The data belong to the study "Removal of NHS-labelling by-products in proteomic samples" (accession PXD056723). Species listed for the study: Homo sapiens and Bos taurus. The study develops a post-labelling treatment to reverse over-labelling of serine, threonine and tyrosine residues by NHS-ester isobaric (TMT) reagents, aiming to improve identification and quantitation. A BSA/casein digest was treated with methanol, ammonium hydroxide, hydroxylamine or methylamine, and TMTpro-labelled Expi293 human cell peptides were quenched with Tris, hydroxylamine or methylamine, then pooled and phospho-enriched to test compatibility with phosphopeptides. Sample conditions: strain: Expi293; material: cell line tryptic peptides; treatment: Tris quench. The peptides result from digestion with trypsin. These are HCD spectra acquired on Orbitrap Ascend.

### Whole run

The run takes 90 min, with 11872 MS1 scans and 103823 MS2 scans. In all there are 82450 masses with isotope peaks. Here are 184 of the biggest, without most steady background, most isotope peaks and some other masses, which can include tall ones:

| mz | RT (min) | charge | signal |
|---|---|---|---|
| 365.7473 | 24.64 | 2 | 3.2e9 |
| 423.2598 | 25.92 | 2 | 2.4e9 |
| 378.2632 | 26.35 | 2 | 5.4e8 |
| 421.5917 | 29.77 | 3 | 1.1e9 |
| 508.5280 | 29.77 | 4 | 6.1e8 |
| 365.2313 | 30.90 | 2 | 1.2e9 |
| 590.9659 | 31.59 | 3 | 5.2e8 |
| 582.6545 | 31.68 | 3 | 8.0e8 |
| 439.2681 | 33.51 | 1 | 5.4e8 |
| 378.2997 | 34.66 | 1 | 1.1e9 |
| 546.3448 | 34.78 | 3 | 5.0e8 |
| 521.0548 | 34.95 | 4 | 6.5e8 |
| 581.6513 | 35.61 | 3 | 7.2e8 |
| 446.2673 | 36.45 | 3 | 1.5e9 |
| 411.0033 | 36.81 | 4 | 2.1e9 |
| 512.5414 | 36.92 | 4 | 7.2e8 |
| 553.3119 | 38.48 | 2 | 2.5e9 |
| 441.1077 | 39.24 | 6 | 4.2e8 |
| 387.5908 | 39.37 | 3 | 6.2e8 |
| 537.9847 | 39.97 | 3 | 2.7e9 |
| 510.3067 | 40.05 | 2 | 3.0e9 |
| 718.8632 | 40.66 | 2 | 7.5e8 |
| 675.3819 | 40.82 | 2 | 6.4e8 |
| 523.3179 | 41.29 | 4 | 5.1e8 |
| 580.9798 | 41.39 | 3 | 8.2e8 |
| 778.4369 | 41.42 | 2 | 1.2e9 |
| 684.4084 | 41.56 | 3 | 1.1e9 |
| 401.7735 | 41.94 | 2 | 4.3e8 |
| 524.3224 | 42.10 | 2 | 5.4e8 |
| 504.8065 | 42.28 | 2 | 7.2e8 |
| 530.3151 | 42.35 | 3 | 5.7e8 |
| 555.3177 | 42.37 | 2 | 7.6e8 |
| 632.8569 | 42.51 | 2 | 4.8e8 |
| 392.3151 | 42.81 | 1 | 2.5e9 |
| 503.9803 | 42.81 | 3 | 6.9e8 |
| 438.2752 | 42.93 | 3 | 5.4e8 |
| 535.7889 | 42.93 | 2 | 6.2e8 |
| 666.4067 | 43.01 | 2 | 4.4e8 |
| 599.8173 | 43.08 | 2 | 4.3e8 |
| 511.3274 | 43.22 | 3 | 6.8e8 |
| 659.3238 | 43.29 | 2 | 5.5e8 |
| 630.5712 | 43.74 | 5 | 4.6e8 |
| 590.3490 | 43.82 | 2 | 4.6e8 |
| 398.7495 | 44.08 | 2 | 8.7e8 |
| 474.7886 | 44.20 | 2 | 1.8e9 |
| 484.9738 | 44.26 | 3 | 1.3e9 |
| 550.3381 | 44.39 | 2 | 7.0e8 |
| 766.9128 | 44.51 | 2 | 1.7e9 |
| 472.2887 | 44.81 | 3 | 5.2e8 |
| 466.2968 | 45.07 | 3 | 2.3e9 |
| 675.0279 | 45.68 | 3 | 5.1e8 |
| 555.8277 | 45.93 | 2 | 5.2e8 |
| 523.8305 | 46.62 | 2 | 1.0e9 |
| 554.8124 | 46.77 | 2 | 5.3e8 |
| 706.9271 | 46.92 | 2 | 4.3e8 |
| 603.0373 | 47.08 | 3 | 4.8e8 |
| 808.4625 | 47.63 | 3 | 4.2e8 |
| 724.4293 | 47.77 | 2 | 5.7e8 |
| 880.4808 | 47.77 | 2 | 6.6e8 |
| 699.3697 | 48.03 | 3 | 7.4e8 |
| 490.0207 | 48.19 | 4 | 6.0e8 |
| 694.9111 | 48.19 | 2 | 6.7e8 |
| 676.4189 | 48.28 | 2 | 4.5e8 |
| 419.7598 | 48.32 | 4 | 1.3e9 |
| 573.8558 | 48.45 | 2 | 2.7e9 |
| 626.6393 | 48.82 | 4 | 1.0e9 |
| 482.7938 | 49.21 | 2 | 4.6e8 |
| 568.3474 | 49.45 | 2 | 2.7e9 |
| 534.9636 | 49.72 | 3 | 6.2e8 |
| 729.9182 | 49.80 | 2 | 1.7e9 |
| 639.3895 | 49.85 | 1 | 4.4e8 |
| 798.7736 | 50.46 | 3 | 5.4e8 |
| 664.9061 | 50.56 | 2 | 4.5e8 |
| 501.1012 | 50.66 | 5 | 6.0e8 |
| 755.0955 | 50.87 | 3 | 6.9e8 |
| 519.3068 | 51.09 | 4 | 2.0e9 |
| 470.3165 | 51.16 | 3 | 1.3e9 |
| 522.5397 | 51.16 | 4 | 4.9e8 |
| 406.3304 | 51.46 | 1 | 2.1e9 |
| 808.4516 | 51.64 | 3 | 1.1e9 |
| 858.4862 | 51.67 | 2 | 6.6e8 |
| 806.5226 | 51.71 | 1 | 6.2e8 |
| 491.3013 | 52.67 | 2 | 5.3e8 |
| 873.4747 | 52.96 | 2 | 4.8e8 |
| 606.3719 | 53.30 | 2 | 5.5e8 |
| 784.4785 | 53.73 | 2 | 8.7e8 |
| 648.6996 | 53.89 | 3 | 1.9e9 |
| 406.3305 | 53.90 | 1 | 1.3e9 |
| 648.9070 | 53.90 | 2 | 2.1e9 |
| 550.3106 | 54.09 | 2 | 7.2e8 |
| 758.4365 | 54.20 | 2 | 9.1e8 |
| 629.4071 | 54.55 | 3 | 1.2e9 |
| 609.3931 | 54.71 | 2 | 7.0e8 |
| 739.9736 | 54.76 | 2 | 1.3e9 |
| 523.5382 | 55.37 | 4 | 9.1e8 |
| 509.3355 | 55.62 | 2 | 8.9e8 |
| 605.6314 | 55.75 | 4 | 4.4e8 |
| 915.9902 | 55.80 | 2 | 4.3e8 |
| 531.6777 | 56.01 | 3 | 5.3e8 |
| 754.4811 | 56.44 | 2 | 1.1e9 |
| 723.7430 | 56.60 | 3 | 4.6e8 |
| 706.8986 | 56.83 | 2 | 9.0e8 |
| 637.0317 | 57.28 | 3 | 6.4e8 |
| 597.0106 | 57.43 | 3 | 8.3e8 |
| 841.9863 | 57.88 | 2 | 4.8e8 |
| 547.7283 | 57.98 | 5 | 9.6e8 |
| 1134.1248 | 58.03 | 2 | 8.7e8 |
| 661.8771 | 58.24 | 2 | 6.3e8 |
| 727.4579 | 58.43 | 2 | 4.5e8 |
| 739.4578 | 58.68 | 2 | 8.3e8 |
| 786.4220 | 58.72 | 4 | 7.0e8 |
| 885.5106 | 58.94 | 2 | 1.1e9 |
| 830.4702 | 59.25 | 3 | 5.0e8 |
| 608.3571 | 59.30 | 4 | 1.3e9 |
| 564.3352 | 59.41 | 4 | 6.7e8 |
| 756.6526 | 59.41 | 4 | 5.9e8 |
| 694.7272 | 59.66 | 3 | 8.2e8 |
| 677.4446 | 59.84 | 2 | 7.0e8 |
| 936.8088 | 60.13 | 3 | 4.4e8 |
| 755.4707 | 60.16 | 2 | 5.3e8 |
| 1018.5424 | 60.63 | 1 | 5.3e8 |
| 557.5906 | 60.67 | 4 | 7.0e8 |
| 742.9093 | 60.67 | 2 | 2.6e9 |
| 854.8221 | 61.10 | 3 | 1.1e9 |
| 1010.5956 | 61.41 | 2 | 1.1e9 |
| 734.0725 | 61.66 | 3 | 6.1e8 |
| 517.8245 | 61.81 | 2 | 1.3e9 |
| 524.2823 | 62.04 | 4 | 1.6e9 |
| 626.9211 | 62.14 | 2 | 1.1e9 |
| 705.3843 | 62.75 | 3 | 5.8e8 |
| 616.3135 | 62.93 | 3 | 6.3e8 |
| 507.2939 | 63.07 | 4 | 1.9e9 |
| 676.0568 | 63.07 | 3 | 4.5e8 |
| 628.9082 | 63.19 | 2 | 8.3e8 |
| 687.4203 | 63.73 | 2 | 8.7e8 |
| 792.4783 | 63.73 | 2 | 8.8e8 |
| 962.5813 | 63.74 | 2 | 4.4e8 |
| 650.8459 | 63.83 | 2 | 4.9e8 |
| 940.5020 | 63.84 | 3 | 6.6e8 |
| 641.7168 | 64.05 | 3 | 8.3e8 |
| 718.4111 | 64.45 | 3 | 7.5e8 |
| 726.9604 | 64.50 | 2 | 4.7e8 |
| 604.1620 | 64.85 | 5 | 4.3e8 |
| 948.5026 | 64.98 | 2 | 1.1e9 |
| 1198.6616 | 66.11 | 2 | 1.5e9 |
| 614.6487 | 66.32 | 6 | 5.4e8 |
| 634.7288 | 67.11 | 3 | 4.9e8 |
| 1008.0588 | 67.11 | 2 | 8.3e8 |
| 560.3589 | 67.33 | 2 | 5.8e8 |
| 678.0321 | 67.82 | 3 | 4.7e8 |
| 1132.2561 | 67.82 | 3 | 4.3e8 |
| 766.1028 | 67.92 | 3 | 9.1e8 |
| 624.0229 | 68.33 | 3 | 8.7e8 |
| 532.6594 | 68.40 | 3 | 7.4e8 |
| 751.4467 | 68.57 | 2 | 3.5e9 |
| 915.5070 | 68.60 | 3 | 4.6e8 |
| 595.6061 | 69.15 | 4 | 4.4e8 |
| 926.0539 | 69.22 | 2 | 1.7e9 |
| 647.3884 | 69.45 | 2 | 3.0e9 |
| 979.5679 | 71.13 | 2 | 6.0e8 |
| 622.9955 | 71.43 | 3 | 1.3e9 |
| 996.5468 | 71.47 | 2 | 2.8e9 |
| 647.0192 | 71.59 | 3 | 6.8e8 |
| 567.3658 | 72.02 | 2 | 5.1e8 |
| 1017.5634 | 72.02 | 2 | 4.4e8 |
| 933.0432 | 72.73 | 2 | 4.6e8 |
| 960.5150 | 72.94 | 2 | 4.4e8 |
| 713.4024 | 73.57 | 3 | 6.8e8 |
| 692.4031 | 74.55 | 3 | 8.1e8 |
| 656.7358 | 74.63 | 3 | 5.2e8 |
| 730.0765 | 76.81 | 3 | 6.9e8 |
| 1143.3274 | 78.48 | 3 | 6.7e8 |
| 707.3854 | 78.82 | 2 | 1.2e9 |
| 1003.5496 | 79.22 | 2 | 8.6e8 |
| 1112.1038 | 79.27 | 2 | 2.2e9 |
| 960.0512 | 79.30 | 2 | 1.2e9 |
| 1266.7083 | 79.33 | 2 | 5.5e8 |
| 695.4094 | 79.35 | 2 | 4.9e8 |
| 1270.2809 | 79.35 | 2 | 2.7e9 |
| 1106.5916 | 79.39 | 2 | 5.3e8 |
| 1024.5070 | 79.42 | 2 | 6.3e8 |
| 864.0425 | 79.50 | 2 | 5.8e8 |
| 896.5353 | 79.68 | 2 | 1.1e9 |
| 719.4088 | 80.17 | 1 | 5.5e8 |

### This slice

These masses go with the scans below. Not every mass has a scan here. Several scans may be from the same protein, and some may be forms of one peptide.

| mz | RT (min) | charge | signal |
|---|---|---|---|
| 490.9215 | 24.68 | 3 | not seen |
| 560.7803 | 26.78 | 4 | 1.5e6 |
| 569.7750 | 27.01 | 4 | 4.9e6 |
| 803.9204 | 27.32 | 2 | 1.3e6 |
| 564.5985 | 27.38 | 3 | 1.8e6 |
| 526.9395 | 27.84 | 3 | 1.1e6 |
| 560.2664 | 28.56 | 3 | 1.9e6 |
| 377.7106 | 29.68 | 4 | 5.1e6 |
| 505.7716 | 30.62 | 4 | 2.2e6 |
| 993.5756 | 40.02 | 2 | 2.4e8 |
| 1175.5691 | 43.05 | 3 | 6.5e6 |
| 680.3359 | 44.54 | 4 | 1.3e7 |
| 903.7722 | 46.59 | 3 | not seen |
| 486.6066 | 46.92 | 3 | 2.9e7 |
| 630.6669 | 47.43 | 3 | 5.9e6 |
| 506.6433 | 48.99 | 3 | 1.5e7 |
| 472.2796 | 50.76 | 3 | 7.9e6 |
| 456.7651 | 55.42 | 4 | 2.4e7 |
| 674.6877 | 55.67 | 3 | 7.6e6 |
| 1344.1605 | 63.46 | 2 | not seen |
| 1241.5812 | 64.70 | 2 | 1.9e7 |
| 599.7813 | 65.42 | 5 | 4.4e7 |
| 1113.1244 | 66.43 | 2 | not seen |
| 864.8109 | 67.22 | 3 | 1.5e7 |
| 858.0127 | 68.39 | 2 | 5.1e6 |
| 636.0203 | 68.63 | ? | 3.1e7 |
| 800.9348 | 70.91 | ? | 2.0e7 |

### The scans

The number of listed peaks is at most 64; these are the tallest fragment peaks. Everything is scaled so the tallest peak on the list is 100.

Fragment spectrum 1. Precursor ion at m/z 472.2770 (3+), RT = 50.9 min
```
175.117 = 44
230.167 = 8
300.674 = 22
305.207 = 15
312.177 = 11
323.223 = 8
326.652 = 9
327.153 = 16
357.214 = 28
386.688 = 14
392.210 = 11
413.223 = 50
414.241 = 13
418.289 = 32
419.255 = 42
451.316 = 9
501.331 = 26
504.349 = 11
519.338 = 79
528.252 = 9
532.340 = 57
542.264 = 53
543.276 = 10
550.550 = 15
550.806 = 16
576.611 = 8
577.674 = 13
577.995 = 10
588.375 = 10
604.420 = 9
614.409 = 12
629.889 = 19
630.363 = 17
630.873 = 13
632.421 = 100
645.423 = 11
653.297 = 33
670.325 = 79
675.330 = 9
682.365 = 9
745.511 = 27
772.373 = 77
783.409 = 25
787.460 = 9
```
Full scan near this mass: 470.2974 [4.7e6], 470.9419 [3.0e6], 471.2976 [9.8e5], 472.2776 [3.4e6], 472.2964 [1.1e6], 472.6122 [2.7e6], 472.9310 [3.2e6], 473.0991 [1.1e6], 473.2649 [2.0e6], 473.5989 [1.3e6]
Interpretation: (+304.21)-LTLLQETHR (0.99)
Source protein: Intron Large complex component GCFC2 (GCFC2, P16383)
Peak annotations:
- 175.117: y1
- 312.177: y2
- 327.153: y5-17(2+)
- 392.210: y6(2+)
- 413.223: y3
- 418.289: b1
- 501.331: b2-18
- 519.338: b2
- 542.264: y4
- 604.420: a3
- 614.409: b3-18
- 632.421: b3
- 653.297: y5-17
- 670.325: y5
- 745.511: b4
- 783.409: y6

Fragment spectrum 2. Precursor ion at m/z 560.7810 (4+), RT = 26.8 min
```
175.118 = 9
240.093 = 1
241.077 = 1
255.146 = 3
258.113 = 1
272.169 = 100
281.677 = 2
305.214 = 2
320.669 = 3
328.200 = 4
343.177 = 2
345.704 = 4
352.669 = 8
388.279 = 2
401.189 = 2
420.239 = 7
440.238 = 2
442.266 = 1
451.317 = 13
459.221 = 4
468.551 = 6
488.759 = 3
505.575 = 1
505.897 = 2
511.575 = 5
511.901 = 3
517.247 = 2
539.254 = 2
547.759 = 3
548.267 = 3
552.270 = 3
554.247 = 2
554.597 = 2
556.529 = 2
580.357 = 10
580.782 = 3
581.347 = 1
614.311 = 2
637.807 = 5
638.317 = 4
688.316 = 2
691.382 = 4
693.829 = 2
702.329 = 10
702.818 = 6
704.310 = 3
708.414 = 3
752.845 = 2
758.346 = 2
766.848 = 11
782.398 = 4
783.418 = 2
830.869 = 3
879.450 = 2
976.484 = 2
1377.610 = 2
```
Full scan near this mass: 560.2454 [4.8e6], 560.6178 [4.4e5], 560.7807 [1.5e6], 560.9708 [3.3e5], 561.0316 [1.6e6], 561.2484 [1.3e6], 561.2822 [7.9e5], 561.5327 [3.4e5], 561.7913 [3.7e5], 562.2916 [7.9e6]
Interpretation: (+304.21)-DQHFRGDNEEQEK(+304.21) (0.99)
Source protein: Nuclear cap-binding protein subunit 2 (NCBP2, P52298)
Peak annotations:
- 281.677: y2-18(2+)
- 305.214: intact tag
- 343.177: b3(2+)
- 345.704: y3-18(2+)
- 420.239: b1
- 451.317: y1
- 468.551: b9(3+)
- 511.575: b10(3+)
- 554.247: b11(3+)
- 556.529: precursor-17(4+)
- 580.357: y2
- 580.782: b7(2+)
- 637.807: b8(2+)
- 691.382: y3-17
- 693.829: b9-17(2+)
- 702.329: b9(2+)
- 708.414: y3
- 758.346: b10-17(2+)
- 766.848: b10(2+)
- 830.869: b11(2+)

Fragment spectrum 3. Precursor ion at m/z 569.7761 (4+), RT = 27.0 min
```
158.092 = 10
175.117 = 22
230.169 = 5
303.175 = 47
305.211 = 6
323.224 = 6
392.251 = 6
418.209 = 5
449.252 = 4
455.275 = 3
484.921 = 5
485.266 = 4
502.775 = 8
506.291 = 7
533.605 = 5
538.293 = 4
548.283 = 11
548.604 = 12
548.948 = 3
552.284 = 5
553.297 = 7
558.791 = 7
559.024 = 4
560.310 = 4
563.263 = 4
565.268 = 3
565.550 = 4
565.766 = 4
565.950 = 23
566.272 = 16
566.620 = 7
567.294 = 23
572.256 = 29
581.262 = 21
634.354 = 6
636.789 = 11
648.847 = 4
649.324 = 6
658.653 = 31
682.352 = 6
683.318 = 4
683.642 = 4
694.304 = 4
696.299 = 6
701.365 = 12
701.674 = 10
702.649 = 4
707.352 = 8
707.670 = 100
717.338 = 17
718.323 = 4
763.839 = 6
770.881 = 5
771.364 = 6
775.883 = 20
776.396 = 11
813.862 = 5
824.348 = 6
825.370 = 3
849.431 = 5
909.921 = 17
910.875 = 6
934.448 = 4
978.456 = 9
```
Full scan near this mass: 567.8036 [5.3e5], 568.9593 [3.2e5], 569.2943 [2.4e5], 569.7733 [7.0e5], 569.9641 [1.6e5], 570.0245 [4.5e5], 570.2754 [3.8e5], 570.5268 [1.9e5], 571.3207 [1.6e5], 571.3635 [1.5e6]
Interpretation: (+304.21)-SGGQVRDEYRQDYDAGR (0.99)
Source protein: Nuclear cap-binding protein subunit 2 (NCBP2, P52298)
Peak annotations:
- 158.092: y1-17
- 175.117: y1
- 303.175: y3
- 305.211: intact tag
- 392.251: b1
- 418.209: y4
- 484.921: b10(3+)
- 502.775: b7(2+)
- 506.291: b3
- 558.791: b8-17(2+)
- 563.263: y5-18
- 565.268: precursor-18(4+)
- 565.950: b12(3+)
- 567.294: b8(2+)
- 572.256: y9(2+)
- 581.262: y5
- 634.354: b4
- 636.789: y10(2+)
- 658.653: b14(3+)
- 694.304: y11(2+)
- 696.299: y6
- 763.839: y12-17(2+)
- 824.348: y7
- 978.456: b14-18(2+)

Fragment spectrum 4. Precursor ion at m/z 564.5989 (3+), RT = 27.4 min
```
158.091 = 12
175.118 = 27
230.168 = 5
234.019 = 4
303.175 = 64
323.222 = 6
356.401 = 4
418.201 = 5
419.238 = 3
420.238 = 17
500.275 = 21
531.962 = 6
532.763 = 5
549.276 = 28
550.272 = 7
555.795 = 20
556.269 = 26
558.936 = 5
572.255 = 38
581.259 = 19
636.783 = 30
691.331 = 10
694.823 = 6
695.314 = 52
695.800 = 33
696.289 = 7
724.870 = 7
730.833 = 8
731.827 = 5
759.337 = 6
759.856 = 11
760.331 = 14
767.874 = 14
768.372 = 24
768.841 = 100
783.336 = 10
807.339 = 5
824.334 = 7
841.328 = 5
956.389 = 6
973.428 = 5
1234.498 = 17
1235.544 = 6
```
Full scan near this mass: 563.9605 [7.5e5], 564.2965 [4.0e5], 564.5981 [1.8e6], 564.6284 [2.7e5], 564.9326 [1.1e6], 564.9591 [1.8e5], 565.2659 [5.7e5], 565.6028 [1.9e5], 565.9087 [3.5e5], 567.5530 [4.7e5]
Against scan 3, the neutral mass is about 584.30 Da lighter. Shared peaks include scan 3's y1, y3, y4, y5, y6, y7, y9(2+) and y10(2+).
Interpretation: (+304.21)-DEYRQDYDAGR (0.99)
Source protein: Nuclear cap-binding protein subunit 2 (NCBP2, P52298)
Peak annotations:
- 158.091: y1-17
- 175.118: y1
- 303.175: y3
- 418.201: y4
- 420.238: b1
- 549.276: b2
- 556.269: b6(2+)
- 558.936: precursor-17(3+)
- 572.255: y9(2+)
- 581.259: y5
- 636.783: y10(2+)
- 695.314: b8(2+)
- 696.289: y6
- 730.833: b9(2+)
- 759.337: b10(2+)
- 807.339: y7-17
- 824.334: y7

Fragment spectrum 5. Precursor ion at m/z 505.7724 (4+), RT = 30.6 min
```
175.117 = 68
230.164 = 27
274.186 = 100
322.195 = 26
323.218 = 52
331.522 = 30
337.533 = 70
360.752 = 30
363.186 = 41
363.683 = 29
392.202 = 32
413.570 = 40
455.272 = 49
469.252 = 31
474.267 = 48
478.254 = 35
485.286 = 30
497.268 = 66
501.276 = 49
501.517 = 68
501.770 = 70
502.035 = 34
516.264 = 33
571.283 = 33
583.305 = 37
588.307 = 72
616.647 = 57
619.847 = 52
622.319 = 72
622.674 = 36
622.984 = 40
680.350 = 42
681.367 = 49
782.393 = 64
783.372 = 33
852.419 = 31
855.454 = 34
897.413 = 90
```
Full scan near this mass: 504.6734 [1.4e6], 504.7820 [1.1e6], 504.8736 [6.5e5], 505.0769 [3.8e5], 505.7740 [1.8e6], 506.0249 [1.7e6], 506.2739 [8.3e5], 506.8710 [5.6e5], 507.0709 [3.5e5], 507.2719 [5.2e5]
Interpretation: no peptide assigned

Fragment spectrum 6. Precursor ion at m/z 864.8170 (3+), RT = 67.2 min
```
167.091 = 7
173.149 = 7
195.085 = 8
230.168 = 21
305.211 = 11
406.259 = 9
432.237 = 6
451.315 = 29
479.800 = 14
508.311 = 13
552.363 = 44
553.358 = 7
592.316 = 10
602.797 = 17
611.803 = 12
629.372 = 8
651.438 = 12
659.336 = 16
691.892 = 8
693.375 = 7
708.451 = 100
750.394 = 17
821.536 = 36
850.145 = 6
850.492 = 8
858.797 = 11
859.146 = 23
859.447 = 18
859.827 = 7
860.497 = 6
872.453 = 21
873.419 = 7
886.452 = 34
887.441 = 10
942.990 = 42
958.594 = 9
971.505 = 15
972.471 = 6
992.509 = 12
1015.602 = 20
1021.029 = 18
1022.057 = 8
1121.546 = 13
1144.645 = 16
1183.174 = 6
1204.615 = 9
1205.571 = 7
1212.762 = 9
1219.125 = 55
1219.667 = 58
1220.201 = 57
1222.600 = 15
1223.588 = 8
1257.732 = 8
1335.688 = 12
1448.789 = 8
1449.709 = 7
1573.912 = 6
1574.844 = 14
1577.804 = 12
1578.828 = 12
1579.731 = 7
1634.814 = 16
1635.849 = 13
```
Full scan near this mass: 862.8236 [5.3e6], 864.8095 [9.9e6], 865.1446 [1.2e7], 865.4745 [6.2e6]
Interpretation: (+304.21)-TGETGIEETILEGHLGVTK(+304.21) (0.90)
Source protein: Ubiquitin carboxyl-terminal hydrolase 9X (USP9X, Q93008)
Peak annotations:
- 167.091: int. GH-28
- 195.085: int. GH
- 305.211: intact tag
- 406.259: b1
- 451.315: y1
- 479.800: y6(2+)
- 508.311: y7(2+)
- 552.363: y2
- 592.316: b3
- 629.372: y9(2+)
- 651.438: y3
- 693.375: b4
- 708.451: y4
- 750.394: b5
- 821.536: y5
- 858.797: precursor-18(3+)
- 859.146: precursor-17(3+)
- 886.452: b14(2+)
- 942.990: b15(2+)
- 958.594: y6
- 971.505: b16(2+)
- 992.509: b7
- 1015.602: y7
- 1021.029: b17(2+)
- 1121.546: b8
- 1144.645: y8
- 1204.615: b9-18
- 1222.600: b9
- 1257.732: y9
- 1335.688: b10
- 1448.789: b11
- 1577.804: b12
- 1634.814: b13

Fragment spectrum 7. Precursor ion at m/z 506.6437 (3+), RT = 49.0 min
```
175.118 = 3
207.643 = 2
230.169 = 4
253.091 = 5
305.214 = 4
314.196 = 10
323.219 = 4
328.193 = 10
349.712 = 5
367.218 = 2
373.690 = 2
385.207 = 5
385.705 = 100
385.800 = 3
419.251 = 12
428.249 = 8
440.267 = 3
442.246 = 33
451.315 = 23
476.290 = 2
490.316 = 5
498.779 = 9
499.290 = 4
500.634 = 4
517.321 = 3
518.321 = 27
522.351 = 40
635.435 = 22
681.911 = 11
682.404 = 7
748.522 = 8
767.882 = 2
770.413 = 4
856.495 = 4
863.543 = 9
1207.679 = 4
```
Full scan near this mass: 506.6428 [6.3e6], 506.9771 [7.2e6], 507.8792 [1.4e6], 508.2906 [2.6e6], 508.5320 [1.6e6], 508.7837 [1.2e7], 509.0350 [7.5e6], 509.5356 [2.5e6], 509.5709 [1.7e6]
Interpretation: (+304.21)-NVHDLLAK(+304.21) (0.99)
Source protein: Ubiquitin carboxyl-terminal hydrolase 9X (USP9X, Q93008) (or a close relative)
Peak annotations:
- 253.091: int. HD
- 328.193: b3(2+)
- 385.705: b4(2+)
- 419.251: b1
- 442.246: b5(2+)
- 451.315: y1
- 518.321: b2
- 522.351: y2
- 635.435: y3
- 748.522: y4
- 863.543: y5

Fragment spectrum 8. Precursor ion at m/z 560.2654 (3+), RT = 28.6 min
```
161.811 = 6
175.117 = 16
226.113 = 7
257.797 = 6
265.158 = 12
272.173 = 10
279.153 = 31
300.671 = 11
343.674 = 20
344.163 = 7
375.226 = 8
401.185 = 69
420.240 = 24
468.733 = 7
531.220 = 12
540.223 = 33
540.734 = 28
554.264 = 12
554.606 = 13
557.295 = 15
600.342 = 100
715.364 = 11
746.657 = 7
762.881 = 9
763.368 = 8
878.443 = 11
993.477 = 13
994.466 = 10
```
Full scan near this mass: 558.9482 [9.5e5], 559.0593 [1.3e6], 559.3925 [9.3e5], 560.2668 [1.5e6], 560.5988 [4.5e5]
Interpretation: (+304.21)-DHEDYDPQTVR (0.99)
Source protein: Ubiquitin carboxyl-terminal hydrolase 9X (USP9X, Q93008) (or a close relative)
Peak annotations:
- 175.117: y1
- 279.153: b2(2+)
- 300.671: y5(2+)
- 343.674: b3(2+)
- 375.226: y3
- 401.185: b4(2+)
- 420.240: b1
- 531.220: b6-18(2+)
- 540.223: b6(2+)
- 554.264: precursor-18(3+)
- 557.295: b2
- 600.342: y5
- 715.364: y6
- 878.443: y7
- 993.477: y8

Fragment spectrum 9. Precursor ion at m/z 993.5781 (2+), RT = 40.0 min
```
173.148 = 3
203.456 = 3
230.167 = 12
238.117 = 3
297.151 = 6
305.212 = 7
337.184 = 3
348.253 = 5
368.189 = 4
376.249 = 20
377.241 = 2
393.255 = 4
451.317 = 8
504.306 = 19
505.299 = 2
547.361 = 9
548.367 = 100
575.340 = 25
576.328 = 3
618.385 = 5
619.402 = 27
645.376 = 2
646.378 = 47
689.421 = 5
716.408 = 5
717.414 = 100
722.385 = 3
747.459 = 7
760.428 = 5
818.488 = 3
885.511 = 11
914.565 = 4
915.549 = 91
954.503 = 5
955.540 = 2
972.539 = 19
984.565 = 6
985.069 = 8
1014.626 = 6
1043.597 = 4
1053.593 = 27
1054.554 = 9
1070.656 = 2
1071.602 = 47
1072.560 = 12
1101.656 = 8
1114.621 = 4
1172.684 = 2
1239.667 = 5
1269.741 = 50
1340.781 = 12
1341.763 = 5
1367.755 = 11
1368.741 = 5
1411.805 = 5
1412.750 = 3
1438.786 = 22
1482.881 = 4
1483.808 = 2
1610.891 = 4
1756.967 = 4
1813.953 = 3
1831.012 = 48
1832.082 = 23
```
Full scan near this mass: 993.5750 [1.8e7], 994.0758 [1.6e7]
Interpretation: (+304.21)-AQAAAPASVPAQAPK(+304.21) (0.99)
Source protein: Large ribosomal subunit protein eL29 (RPL29, P47914)
Peak annotations:
- 305.212: intact tag
- 348.253: a1
- 368.189: int. PAQA
- 376.249: b1
- 451.317: y1
- 504.306: b2
- 548.367: y2
- 575.340: b3
- 618.385: a4
- 619.402: y3
- 646.378: b4
- 689.421: a5
- 717.414: b5
- 747.459: y4
- 818.488: y5
- 885.511: b7
- 915.549: y6
- 972.539: b8
- 984.565: precursor-18(2+)
- 985.069: precursor-17(2+)
- 1014.626: y7
- 1053.593: b9-18
- 1071.602: b9
- 1101.656: y8
- 1172.684: y9
- 1239.667: b11
- 1269.741: y10
- 1340.781: y11
- 1367.755: b12
- 1411.805: y12
- 1438.786: b13
- 1610.891: y14

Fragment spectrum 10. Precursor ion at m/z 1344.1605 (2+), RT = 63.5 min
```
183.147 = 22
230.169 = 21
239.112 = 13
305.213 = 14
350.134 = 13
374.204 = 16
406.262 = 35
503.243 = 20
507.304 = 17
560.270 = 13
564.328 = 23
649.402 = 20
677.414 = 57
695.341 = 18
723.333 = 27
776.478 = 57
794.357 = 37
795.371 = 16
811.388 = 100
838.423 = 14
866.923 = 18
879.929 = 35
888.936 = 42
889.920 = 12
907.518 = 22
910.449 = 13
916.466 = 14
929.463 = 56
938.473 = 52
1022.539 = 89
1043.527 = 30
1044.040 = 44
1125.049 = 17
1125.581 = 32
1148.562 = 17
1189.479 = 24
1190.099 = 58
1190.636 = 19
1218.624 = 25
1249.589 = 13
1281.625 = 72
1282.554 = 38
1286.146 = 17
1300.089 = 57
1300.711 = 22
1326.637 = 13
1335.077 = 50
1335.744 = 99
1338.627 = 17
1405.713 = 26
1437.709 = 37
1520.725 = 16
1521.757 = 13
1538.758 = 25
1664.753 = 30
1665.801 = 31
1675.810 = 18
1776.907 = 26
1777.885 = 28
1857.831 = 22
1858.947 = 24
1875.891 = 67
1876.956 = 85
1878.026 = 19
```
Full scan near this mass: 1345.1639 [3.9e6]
Interpretation: no reliable match

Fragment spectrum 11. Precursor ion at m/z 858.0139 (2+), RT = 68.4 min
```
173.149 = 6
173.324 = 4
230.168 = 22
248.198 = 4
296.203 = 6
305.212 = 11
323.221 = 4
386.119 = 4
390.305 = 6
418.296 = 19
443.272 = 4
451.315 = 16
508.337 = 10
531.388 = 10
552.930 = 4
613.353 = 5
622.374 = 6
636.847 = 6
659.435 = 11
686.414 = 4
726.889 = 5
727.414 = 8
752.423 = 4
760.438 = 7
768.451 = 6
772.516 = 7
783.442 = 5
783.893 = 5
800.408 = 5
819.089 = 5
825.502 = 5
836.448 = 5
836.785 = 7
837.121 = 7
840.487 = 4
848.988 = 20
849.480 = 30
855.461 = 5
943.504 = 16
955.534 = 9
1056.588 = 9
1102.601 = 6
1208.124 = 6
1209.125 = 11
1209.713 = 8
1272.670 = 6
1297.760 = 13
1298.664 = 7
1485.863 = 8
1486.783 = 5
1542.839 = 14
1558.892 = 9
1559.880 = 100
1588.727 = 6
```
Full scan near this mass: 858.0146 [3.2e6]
Interpretation: (+304.21)-LLQISSFNGK(+304.21) (0.99)
Source protein: Ubiquitin carboxyl-terminal hydrolase 9X (USP9X, Q93008) (or a close relative)
Peak annotations:
- 305.212: intact tag
- 390.305: a1
- 418.296: b1
- 451.315: y1
- 508.337: y2
- 622.374: y3
- 659.435: b3
- 752.423: y4-17
- 772.516: b4
- 943.504: y6
- 1056.588: y7

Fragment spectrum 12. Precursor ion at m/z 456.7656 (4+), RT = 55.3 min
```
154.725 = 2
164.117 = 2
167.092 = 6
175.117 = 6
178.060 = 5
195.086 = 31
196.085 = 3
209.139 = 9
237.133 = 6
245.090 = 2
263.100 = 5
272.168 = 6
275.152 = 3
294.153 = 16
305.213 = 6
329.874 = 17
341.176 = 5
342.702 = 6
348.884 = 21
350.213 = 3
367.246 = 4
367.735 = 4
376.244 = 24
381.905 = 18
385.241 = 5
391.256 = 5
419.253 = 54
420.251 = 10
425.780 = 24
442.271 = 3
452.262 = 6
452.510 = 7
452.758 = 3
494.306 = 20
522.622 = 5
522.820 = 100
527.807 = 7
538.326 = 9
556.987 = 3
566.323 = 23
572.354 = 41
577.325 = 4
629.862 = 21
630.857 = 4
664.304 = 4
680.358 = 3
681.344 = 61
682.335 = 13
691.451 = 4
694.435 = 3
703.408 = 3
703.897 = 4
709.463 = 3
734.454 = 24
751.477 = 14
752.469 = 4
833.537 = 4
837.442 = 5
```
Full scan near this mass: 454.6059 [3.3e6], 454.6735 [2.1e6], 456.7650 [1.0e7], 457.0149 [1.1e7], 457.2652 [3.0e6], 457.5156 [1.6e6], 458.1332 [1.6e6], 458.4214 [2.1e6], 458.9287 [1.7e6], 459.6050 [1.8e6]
Interpretation: (+304.21)-NFDVGHVPIRLPR (0.99)
Source protein: Methionine aminopeptidase 2 (METAP2, P50579)
Peak annotations:
- 167.092: int. GH-28
- 175.117: y1
- 195.086: int. GH
- 209.139: int. HV-28
- 237.133: int. HV
- 263.100: int. FD
- 272.168: y2
- 294.153: int. VGH
- 305.213: intact tag
- 329.874: y8(3+)
- 348.884: y9(3+)
- 367.735: y6-17(2+)
- 376.244: y6(2+)
- 381.905: y10(3+)
- 391.256: a1
- 419.253: b1
- 420.251: y11(3+)
- 425.780: y7(2+)
- 452.262: precursor-18(4+)
- 452.510: precursor-17(4+)
- 452.758: precursor-17(4+) M+1
- 494.306: y8(2+)
- 522.820: y9(2+)
- 538.326: a2
- 566.323: b2
- 572.354: y10(2+)
- 629.862: y11(2+)
- 681.344: b3
- 703.408: y12(2+)
- 734.454: y6-17
- 751.477: y6
- 833.537: y7-17
- 837.442: b5

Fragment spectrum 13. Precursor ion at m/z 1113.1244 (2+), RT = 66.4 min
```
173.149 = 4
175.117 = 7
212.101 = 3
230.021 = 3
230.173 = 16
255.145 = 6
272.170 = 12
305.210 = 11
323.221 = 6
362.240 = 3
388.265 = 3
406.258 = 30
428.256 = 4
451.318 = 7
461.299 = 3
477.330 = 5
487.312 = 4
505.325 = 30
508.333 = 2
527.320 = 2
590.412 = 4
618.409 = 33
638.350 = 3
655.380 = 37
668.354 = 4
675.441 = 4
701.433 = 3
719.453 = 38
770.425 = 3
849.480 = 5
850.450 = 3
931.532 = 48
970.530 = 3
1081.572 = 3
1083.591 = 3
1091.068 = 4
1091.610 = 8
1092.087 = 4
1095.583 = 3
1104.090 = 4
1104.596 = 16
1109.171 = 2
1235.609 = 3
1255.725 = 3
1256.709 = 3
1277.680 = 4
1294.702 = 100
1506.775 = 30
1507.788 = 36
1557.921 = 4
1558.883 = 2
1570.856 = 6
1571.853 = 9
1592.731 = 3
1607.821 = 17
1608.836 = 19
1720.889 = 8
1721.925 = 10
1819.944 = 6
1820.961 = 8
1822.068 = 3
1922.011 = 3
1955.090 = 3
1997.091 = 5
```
Interpretation: (+304.21)-TVITPDPNLSIDQVGVPR (0.99)
Source protein: DNA-directed RNA polymerase II subunit RPB1 (POLR2A, P24928)
Peak annotations:
- 175.117: y1
- 212.101: int. PN
- 255.145: y2-17
- 272.170: y2
- 305.210: intact tag
- 406.258: b1
- 428.256: y4
- 477.330: a2
- 487.312: b2-18
- 505.325: b2
- 527.320: y5
- 590.412: a3
- 618.409: b3
- 638.350: y6-17
- 655.380: y6
- 701.433: b4-18
- 719.453: b4
- 931.532: b6
- 970.530: y9
- 1083.591: y10
- 1104.090: precursor-18(2+)
- 1104.596: precursor-17(2+)
- 1255.725: b9
- 1277.680: y12-17
- 1294.702: y12
- 1506.775: y14
- 1507.788: y14 M+1
- 1570.856: b12
- 1571.853: b12 M+1
- 1607.821: y15
- 1608.836: y15 M+1
- 1720.889: y16
- 1819.944: y17
- 1820.961: y17 M+1

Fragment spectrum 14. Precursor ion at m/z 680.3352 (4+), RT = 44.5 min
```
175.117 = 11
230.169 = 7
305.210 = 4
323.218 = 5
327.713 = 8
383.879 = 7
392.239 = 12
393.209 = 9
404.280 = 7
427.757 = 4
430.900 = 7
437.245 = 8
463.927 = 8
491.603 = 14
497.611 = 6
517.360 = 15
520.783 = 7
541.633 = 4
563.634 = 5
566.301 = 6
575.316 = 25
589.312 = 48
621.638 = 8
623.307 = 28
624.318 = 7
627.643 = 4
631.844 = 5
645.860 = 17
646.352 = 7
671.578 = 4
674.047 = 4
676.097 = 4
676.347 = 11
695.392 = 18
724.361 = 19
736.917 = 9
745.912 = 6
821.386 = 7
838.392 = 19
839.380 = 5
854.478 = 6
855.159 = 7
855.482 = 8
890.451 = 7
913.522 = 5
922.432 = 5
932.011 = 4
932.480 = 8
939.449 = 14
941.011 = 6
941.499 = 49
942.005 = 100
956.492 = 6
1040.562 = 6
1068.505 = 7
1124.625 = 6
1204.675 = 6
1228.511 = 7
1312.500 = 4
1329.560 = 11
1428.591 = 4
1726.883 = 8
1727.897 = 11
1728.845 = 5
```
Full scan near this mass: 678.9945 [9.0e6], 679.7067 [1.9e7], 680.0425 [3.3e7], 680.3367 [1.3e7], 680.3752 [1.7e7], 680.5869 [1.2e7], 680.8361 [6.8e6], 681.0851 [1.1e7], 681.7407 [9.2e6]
Interpretation: (+304.21)-VLHEAEGHIVTC(+57.02)ETNTGEVYR (0.99)
Source protein: Small nuclear ribonucleoprotein Sm D3 (SNRPD3, P62318)
Peak annotations:
- 175.117: y1
- 305.210: intact tag
- 327.713: b3(2+)
- 392.239: b4(2+)
- 393.209: b8(3+)
- 404.280: b1
- 427.757: b5(2+)
- 430.900: b9(3+)
- 437.245: y3
- 463.927: b10(3+)
- 497.611: b11(3+)
- 517.360: b2
- 520.783: b7(2+)
- 566.301: y4
- 589.312: b8(2+)
- 623.307: y5
- 627.643: b14(3+)
- 645.860: b9(2+)
- 695.392: b10(2+)
- 724.361: y6
- 736.917: b11-18(2+)
- 745.912: b11(2+)
- 821.386: y7-17
- 838.392: y7
- 890.451: b13(2+)
- 922.432: y8-17
- 939.449: y8
- 1040.562: b7
- 1068.505: y9
- 1228.511: y10
- 1329.560: y11

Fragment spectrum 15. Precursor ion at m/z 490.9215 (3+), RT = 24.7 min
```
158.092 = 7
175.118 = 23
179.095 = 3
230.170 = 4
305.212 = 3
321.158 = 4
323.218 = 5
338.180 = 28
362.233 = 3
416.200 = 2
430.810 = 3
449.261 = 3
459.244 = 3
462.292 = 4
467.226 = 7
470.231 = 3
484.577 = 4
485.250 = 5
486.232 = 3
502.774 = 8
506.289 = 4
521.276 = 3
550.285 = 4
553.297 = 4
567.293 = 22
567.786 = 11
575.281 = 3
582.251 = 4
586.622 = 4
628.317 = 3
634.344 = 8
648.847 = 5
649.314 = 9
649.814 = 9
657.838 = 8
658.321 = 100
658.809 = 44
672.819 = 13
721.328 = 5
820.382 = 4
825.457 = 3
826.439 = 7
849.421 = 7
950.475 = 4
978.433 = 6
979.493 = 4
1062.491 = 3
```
Against scan 3, the neutral mass is about 805.33 Da lighter. Recurring here: scan 3's b3, b4, b7(2+), b8(2+) and y1.
Interpretation: (+304.21)-SGGQVRDEYR (0.99)
Source protein: Nuclear cap-binding protein subunit 2 (NCBP2, P52298)
Peak annotations:
- 158.092: y1-17
- 175.118: y1
- 305.212: intact tag
- 321.158: y2-17
- 338.180: y2
- 449.261: b2
- 467.226: y3
- 485.250: precursor-17(3+)
- 502.774: b7(2+)
- 506.289: b3
- 567.293: b8(2+)
- 582.251: y4
- 634.344: b4
- 721.328: y5-17
- 820.382: y6-17
- 1062.491: y9-17

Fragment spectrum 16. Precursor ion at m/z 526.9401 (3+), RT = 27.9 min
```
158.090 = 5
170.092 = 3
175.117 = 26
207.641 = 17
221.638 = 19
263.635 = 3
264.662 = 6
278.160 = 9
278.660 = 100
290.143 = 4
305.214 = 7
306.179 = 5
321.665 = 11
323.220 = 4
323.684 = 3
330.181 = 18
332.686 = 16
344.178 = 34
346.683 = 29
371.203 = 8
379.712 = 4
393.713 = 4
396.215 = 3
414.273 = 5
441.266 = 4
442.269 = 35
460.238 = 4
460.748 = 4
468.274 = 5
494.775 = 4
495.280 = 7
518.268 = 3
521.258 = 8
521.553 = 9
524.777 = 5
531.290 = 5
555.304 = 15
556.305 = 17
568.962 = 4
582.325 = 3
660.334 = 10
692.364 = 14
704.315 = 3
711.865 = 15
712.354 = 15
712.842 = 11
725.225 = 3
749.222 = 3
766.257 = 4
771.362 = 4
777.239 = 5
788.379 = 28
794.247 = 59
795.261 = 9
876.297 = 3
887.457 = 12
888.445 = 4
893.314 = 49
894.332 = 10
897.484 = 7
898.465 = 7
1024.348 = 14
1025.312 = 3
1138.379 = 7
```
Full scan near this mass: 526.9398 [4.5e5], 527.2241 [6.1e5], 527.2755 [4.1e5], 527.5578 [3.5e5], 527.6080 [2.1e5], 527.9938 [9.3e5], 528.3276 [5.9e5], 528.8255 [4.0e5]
Interpretation: (+304.21)-YSHVQEVQER (0.99)
Source protein: Ubiquitin carboxyl-terminal hydrolase 9X (USP9X, Q93008) (or a close relative)
Peak annotations:
- 158.090: y1-17
- 175.117: y1
- 305.214: intact tag
- 321.665: y5-18(2+)
- 346.683: b3(2+)
- 396.215: b4(2+)
- 468.274: b1
- 521.258: precursor-17(3+)
- 524.777: b6(2+)
- 531.290: y4
- 555.304: b2
- 660.334: y5
- 692.364: b3
- 771.362: y6-17
- 788.379: y6
- 887.457: y7

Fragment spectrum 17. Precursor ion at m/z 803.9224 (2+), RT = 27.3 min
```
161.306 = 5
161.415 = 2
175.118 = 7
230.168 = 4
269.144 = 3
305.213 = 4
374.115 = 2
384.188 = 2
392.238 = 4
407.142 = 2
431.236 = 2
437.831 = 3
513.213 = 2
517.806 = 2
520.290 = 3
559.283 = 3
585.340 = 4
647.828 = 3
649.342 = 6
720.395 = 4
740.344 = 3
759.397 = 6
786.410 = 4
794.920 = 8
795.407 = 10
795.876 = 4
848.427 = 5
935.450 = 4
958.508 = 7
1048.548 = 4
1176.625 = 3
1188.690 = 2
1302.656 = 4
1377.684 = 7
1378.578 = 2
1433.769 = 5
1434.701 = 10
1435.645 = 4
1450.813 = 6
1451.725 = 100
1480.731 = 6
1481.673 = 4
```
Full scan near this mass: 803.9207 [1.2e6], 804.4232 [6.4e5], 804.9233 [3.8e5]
Interpretation: (+304.21)-SQEAQSLQQQR (0.99)
Source protein: Golgin subfamily A member 2 (GOLGA2, Q08379)
Peak annotations:
- 175.118: y1
- 305.213: intact tag
- 392.238: b1
- 431.236: y3
- 559.283: y4
- 649.342: b3
- 720.395: b4
- 759.397: y6
- 794.920: precursor-18(2+)
- 795.407: precursor-17(2+)
- 848.427: b5
- 935.450: b6
- 958.508: y8
- 1048.548: b7
- 1176.625: b8

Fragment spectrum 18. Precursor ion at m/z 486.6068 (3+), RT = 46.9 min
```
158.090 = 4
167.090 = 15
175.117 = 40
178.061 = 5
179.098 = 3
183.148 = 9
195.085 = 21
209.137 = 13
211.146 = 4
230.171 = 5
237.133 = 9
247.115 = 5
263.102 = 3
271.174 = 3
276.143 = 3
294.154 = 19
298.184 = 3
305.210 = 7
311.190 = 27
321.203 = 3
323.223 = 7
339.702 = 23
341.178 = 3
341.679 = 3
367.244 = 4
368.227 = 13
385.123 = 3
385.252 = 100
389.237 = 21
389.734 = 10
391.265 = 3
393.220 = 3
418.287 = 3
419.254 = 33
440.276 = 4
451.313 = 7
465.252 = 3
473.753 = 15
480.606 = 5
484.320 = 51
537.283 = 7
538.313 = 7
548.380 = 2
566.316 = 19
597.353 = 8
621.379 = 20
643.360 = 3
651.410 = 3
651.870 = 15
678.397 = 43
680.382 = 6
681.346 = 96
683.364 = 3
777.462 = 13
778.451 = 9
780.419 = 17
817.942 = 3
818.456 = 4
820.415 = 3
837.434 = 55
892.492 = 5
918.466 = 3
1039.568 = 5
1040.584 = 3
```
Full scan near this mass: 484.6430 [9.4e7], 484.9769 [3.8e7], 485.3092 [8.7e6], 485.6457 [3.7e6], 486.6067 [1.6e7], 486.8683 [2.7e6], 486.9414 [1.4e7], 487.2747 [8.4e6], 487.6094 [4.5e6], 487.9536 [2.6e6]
Compared with scan 12, the neutral mass is about 366.23 Da lighter. The peaks in common include that scan's b1, b2, b3, b5 and y1. Moved by the same mass, divided by the ion's charge: scan 12's y6 to 385.252 (y3 here), y8(2+) to 311.190 (y5(2+) here), y9(2+) to 339.702 (y6(2+) here), y10(2+) to 389.237 (y7(2+) here).
Interpretation: (+304.21)-NFDVGHVPIR (0.99)
Source protein: Methionine aminopeptidase 2 (METAP2, P50579)
Peak annotations:
- 158.090: y1-17
- 167.090: int. GH-28
- 175.117: y1
- 195.085: int. GH
- 209.137: int. HV-28
- 237.133: int. HV
- 263.102: int. FD
- 271.174: y2-17
- 294.154: int. VGH
- 305.210: intact tag
- 311.190: y5(2+)
- 339.702: y6(2+)
- 367.244: y3-18
- 368.227: y3-17
- 385.252: y3
- 389.237: y7(2+)
- 393.220: int. VGHV
- 419.254: b1
- 480.606: precursor-18(3+)
- 484.320: y4
- 537.283: b7(2+)
- 566.316: b2
- 621.379: y5
- 678.397: y6
- 681.346: b3
- 777.462: y7
- 780.419: b4
- 820.415: b5-17
- 837.434: b5
- 892.492: y8

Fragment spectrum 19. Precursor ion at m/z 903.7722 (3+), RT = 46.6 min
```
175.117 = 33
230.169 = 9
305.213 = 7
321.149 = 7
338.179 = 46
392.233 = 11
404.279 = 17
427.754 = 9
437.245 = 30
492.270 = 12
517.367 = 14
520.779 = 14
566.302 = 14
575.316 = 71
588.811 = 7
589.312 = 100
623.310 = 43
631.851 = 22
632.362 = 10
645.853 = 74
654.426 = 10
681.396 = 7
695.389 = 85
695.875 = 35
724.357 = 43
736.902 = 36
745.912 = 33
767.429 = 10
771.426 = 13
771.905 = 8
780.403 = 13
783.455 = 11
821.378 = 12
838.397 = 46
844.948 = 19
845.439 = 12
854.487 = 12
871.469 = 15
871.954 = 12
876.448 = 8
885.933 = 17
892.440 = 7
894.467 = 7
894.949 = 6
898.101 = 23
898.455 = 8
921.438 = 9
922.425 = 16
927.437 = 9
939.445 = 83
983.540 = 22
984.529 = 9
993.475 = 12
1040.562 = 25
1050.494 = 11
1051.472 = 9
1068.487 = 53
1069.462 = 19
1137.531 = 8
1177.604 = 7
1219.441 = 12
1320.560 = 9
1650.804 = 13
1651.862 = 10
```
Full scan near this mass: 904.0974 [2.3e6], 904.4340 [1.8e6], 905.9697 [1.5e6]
Against scan 14, this peptide measures about 9.02 Da lighter. Recurring here: that scan's b11(2+), y1, y3, y5, y6, y7, y8 and y9. Moved by the same mass, divided by the ion's charge: that scan's b13(2+) to 885.933.
Interpretation: (+304.21)-VLHEAEGHIVTC(+47.98)ETNTGEVYR (0.90)
Source protein: Small nuclear ribonucleoprotein Sm D3 (SNRPD3, P62318)
Peak annotations:
- 175.117: y1
- 305.213: intact tag
- 321.149: y2-17
- 338.179: y2
- 392.233: b4(2+)
- 404.279: b1
- 427.754: b5(2+)
- 437.245: y3
- 492.270: b6(2+)
- 517.367: b2
- 520.779: b7(2+)
- 589.312: b8(2+)
- 623.310: y5
- 645.853: b9(2+)
- 654.426: b3
- 695.389: b10(2+)
- 724.357: y6
- 736.902: b11-18(2+)
- 745.912: b11(2+)
- 783.455: b4
- 821.378: y7-17
- 838.397: y7
- 885.933: b13(2+)
- 898.101: precursor-17(3+)
- 921.438: y8-18
- 922.425: y8-17
- 927.437: b14-18(2+)
- 939.445: y8
- 983.540: b6
- 993.475: b15(2+)
- 1040.562: b7
- 1051.472: y9-17
- 1068.487: y9

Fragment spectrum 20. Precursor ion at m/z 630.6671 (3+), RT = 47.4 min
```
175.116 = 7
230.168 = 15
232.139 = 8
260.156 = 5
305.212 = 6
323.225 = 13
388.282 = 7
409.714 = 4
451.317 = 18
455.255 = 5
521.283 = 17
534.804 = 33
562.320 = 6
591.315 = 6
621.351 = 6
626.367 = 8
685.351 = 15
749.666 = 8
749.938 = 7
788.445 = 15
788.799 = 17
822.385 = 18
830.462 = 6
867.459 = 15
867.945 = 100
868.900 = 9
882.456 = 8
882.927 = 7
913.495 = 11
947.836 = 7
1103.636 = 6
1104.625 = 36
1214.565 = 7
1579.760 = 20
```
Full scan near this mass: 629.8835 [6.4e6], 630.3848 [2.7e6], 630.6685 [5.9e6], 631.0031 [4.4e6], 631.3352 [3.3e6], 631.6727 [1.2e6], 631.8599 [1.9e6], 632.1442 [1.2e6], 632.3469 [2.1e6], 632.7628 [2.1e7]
Interpretation: (+304.21)-TDWDAGFK(+304.21)EGR (0.90)
Source protein: Nuclear cap-binding protein subunit 2 (NCBP2, P52298)
Peak annotations:
- 175.116: y1
- 232.139: y2
- 305.212: intact tag
- 521.283: b2
- 534.804: y7(2+)
- 685.351: y9(2+)
- 822.385: b4

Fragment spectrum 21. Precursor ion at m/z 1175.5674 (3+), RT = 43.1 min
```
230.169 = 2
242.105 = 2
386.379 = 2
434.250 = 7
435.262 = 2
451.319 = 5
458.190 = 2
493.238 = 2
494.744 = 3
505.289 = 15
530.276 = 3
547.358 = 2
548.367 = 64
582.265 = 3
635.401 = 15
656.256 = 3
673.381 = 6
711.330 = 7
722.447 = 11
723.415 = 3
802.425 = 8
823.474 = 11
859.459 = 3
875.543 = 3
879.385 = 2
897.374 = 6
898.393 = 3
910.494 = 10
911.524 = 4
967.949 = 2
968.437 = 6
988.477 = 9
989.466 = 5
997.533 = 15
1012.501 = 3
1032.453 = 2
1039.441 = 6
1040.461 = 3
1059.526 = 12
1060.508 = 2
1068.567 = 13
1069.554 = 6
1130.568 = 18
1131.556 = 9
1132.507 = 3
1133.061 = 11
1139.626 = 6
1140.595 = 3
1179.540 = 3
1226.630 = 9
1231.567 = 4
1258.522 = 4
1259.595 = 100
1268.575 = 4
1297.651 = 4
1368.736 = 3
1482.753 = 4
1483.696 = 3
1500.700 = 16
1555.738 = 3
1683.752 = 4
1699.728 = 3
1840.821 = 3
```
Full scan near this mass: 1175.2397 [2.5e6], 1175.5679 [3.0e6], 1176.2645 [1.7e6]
Interpretation: unassigned

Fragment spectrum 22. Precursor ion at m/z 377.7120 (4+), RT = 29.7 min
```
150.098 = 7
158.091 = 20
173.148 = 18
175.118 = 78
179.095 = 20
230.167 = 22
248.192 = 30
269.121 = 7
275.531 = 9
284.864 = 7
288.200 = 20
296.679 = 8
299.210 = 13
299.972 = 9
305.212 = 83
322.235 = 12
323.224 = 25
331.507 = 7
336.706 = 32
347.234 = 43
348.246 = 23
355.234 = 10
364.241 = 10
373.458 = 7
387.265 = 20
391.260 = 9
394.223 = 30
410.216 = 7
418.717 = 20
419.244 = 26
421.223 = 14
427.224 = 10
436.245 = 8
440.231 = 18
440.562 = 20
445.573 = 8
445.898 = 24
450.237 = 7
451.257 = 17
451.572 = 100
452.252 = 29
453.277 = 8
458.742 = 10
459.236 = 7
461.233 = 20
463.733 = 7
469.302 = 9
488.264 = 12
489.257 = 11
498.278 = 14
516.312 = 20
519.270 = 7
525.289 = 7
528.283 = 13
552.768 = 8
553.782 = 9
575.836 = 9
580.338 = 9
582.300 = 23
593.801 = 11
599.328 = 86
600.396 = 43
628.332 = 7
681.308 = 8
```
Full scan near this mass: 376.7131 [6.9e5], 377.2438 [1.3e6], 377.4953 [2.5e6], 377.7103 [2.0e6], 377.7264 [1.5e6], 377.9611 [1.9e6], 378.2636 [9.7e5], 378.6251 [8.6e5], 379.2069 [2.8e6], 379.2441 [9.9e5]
Interpretation: (+304.21)-MREDREVLR (0.99)
Source protein: DNA-directed RNA polymerase II subunit RPB1 (POLR2A, P24928)
Peak annotations:
- 158.091: y1-17
- 175.118: y1
- 288.200: y2
- 296.679: b2(2+)
- 305.212: intact tag
- 331.507: b5(3+)
- 336.706: y5(2+)
- 373.458: precursor-17(4+)
- 387.265: y3
- 394.223: y6(2+)
- 418.717: b4(2+)
- 436.245: b1
- 450.237: y7-17(2+)
- 458.742: y7(2+)
- 516.312: y4
- 528.283: y8-17(2+)
- 552.768: b6-17(2+)

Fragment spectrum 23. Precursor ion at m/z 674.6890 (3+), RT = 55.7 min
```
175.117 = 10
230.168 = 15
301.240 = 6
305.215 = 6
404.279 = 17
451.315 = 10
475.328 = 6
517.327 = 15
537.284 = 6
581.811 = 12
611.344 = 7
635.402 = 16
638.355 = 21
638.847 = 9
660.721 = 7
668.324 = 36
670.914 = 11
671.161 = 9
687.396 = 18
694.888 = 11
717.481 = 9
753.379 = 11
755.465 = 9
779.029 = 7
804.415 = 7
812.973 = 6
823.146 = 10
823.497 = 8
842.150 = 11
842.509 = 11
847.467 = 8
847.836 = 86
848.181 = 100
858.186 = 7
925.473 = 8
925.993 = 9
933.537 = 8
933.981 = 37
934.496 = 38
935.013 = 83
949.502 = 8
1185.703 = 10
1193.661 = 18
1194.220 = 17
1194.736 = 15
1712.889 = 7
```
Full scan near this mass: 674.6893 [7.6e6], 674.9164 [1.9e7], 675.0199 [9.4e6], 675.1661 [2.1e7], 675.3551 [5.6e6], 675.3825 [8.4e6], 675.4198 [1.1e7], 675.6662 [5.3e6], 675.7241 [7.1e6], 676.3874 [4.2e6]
Interpretation: (+304.21)-GIPDDRDGLFDTIQR (0.25)
Source protein: Ubiquitin carboxyl-terminal hydrolase 9X (USP9X, Q93008) (or a close relative), if the peptide is right
Peak annotations:
- 175.117: y1
- 305.215: intact tag
- 475.328: b2
- 537.284: b7(2+)
- 668.324: y11(2+)
- 687.396: b4
- 753.379: b11(2+)
- 949.502: y8

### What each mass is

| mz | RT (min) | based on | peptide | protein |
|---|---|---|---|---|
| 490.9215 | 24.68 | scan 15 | (+304.21)-SGGQVRDEYR | NCBP2 |
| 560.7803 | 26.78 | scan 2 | (+304.21)-DQHFRGDNEEQEK(+304.21) | NCBP2 |
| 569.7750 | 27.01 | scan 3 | (+304.21)-SGGQVRDEYRQDYDAGR | NCBP2 |
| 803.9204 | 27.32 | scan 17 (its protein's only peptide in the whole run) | (+304.21)-SQEAQSLQQQR | GOLGA2 (rests on one peptide) |
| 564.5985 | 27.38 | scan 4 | (+304.21)-DEYRQDYDAGR | NCBP2 |
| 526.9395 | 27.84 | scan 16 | (+304.21)-YSHVQEVQER | USP9X (or a close relative) |
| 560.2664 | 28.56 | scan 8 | (+304.21)-DHEDYDPQTVR | USP9X (or a close relative) |
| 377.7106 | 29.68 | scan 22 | (+304.21)-MREDREVLR | POLR2A |
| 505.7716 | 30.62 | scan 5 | not assigned | - |
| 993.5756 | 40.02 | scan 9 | (+304.21)-AQAAAPASVPAQAPK(+304.21) | RPL29 |
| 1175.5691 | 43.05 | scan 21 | not assigned | - |
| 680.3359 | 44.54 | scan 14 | (+304.21)-VLHEAEGHIVTC(+57.02)ETNTGEVYR | SNRPD3 |
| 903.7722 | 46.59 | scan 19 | (+304.21)-VLHEAEGHIVTC(+47.98)ETNTGEVYR | SNRPD3 |
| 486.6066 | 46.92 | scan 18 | (+304.21)-NFDVGHVPIR | METAP2 |
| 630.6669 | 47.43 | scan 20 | (+304.21)-TDWDAGFK(+304.21)EGR | NCBP2 |
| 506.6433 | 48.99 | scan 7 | (+304.21)-NVHDLLAK(+304.21) | USP9X (or a close relative) |
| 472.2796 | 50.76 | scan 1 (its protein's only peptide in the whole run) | (+304.21)-LTLLQETHR | GCFC2 (rests on one peptide) |
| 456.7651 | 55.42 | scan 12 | (+304.21)-NFDVGHVPIRLPR | METAP2 |
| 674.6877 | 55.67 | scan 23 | (+304.21)-GIPDDRDGLFDTIQR (only a guess) | USP9X (or a close relative), if the peptide is right |
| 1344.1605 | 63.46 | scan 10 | not assigned | - |
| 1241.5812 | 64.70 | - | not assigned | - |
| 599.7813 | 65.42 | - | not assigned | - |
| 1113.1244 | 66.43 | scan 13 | (+304.21)-TVITPDPNLSIDQVGVPR | POLR2A |
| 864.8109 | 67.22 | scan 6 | (+304.21)-TGETGIEETILEGHLGVTK(+304.21) | USP9X |
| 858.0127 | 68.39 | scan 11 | (+304.21)-LLQISSFNGK(+304.21) | USP9X (or a close relative) |
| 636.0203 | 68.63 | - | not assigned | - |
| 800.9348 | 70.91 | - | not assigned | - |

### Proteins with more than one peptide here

- Scans 2, 3, 4, 15 and 20: 5 peptides of Nuclear cap-binding protein subunit 2 (NCBP2, P52298). These scans cover residues 22-34, 113-123 and 130-146 of its 156 residues.
- Scans 6, 7, 8, 11 and 16: 5 peptides of Ubiquitin carboxyl-terminal hydrolase 9X (USP9X, Q93008). These scans cover residues 342-351, 448-455, 633-643, 648-657 and 1417-1435 of its 2554 residues. 4 of the peptides could also come from a close relative. Scan 23 may belong here too.
- Scans 12 and 18: 2 peptides of Methionine aminopeptidase 2 (METAP2, P50579). These scans cover residues 386-398 of its 478 residues.
- Scans 13 and 22: 2 peptides of DNA-directed RNA polymerase II subunit RPB1 (POLR2A, P24928). These scans cover residues 365-382 and 959-967 of its 1970 residues.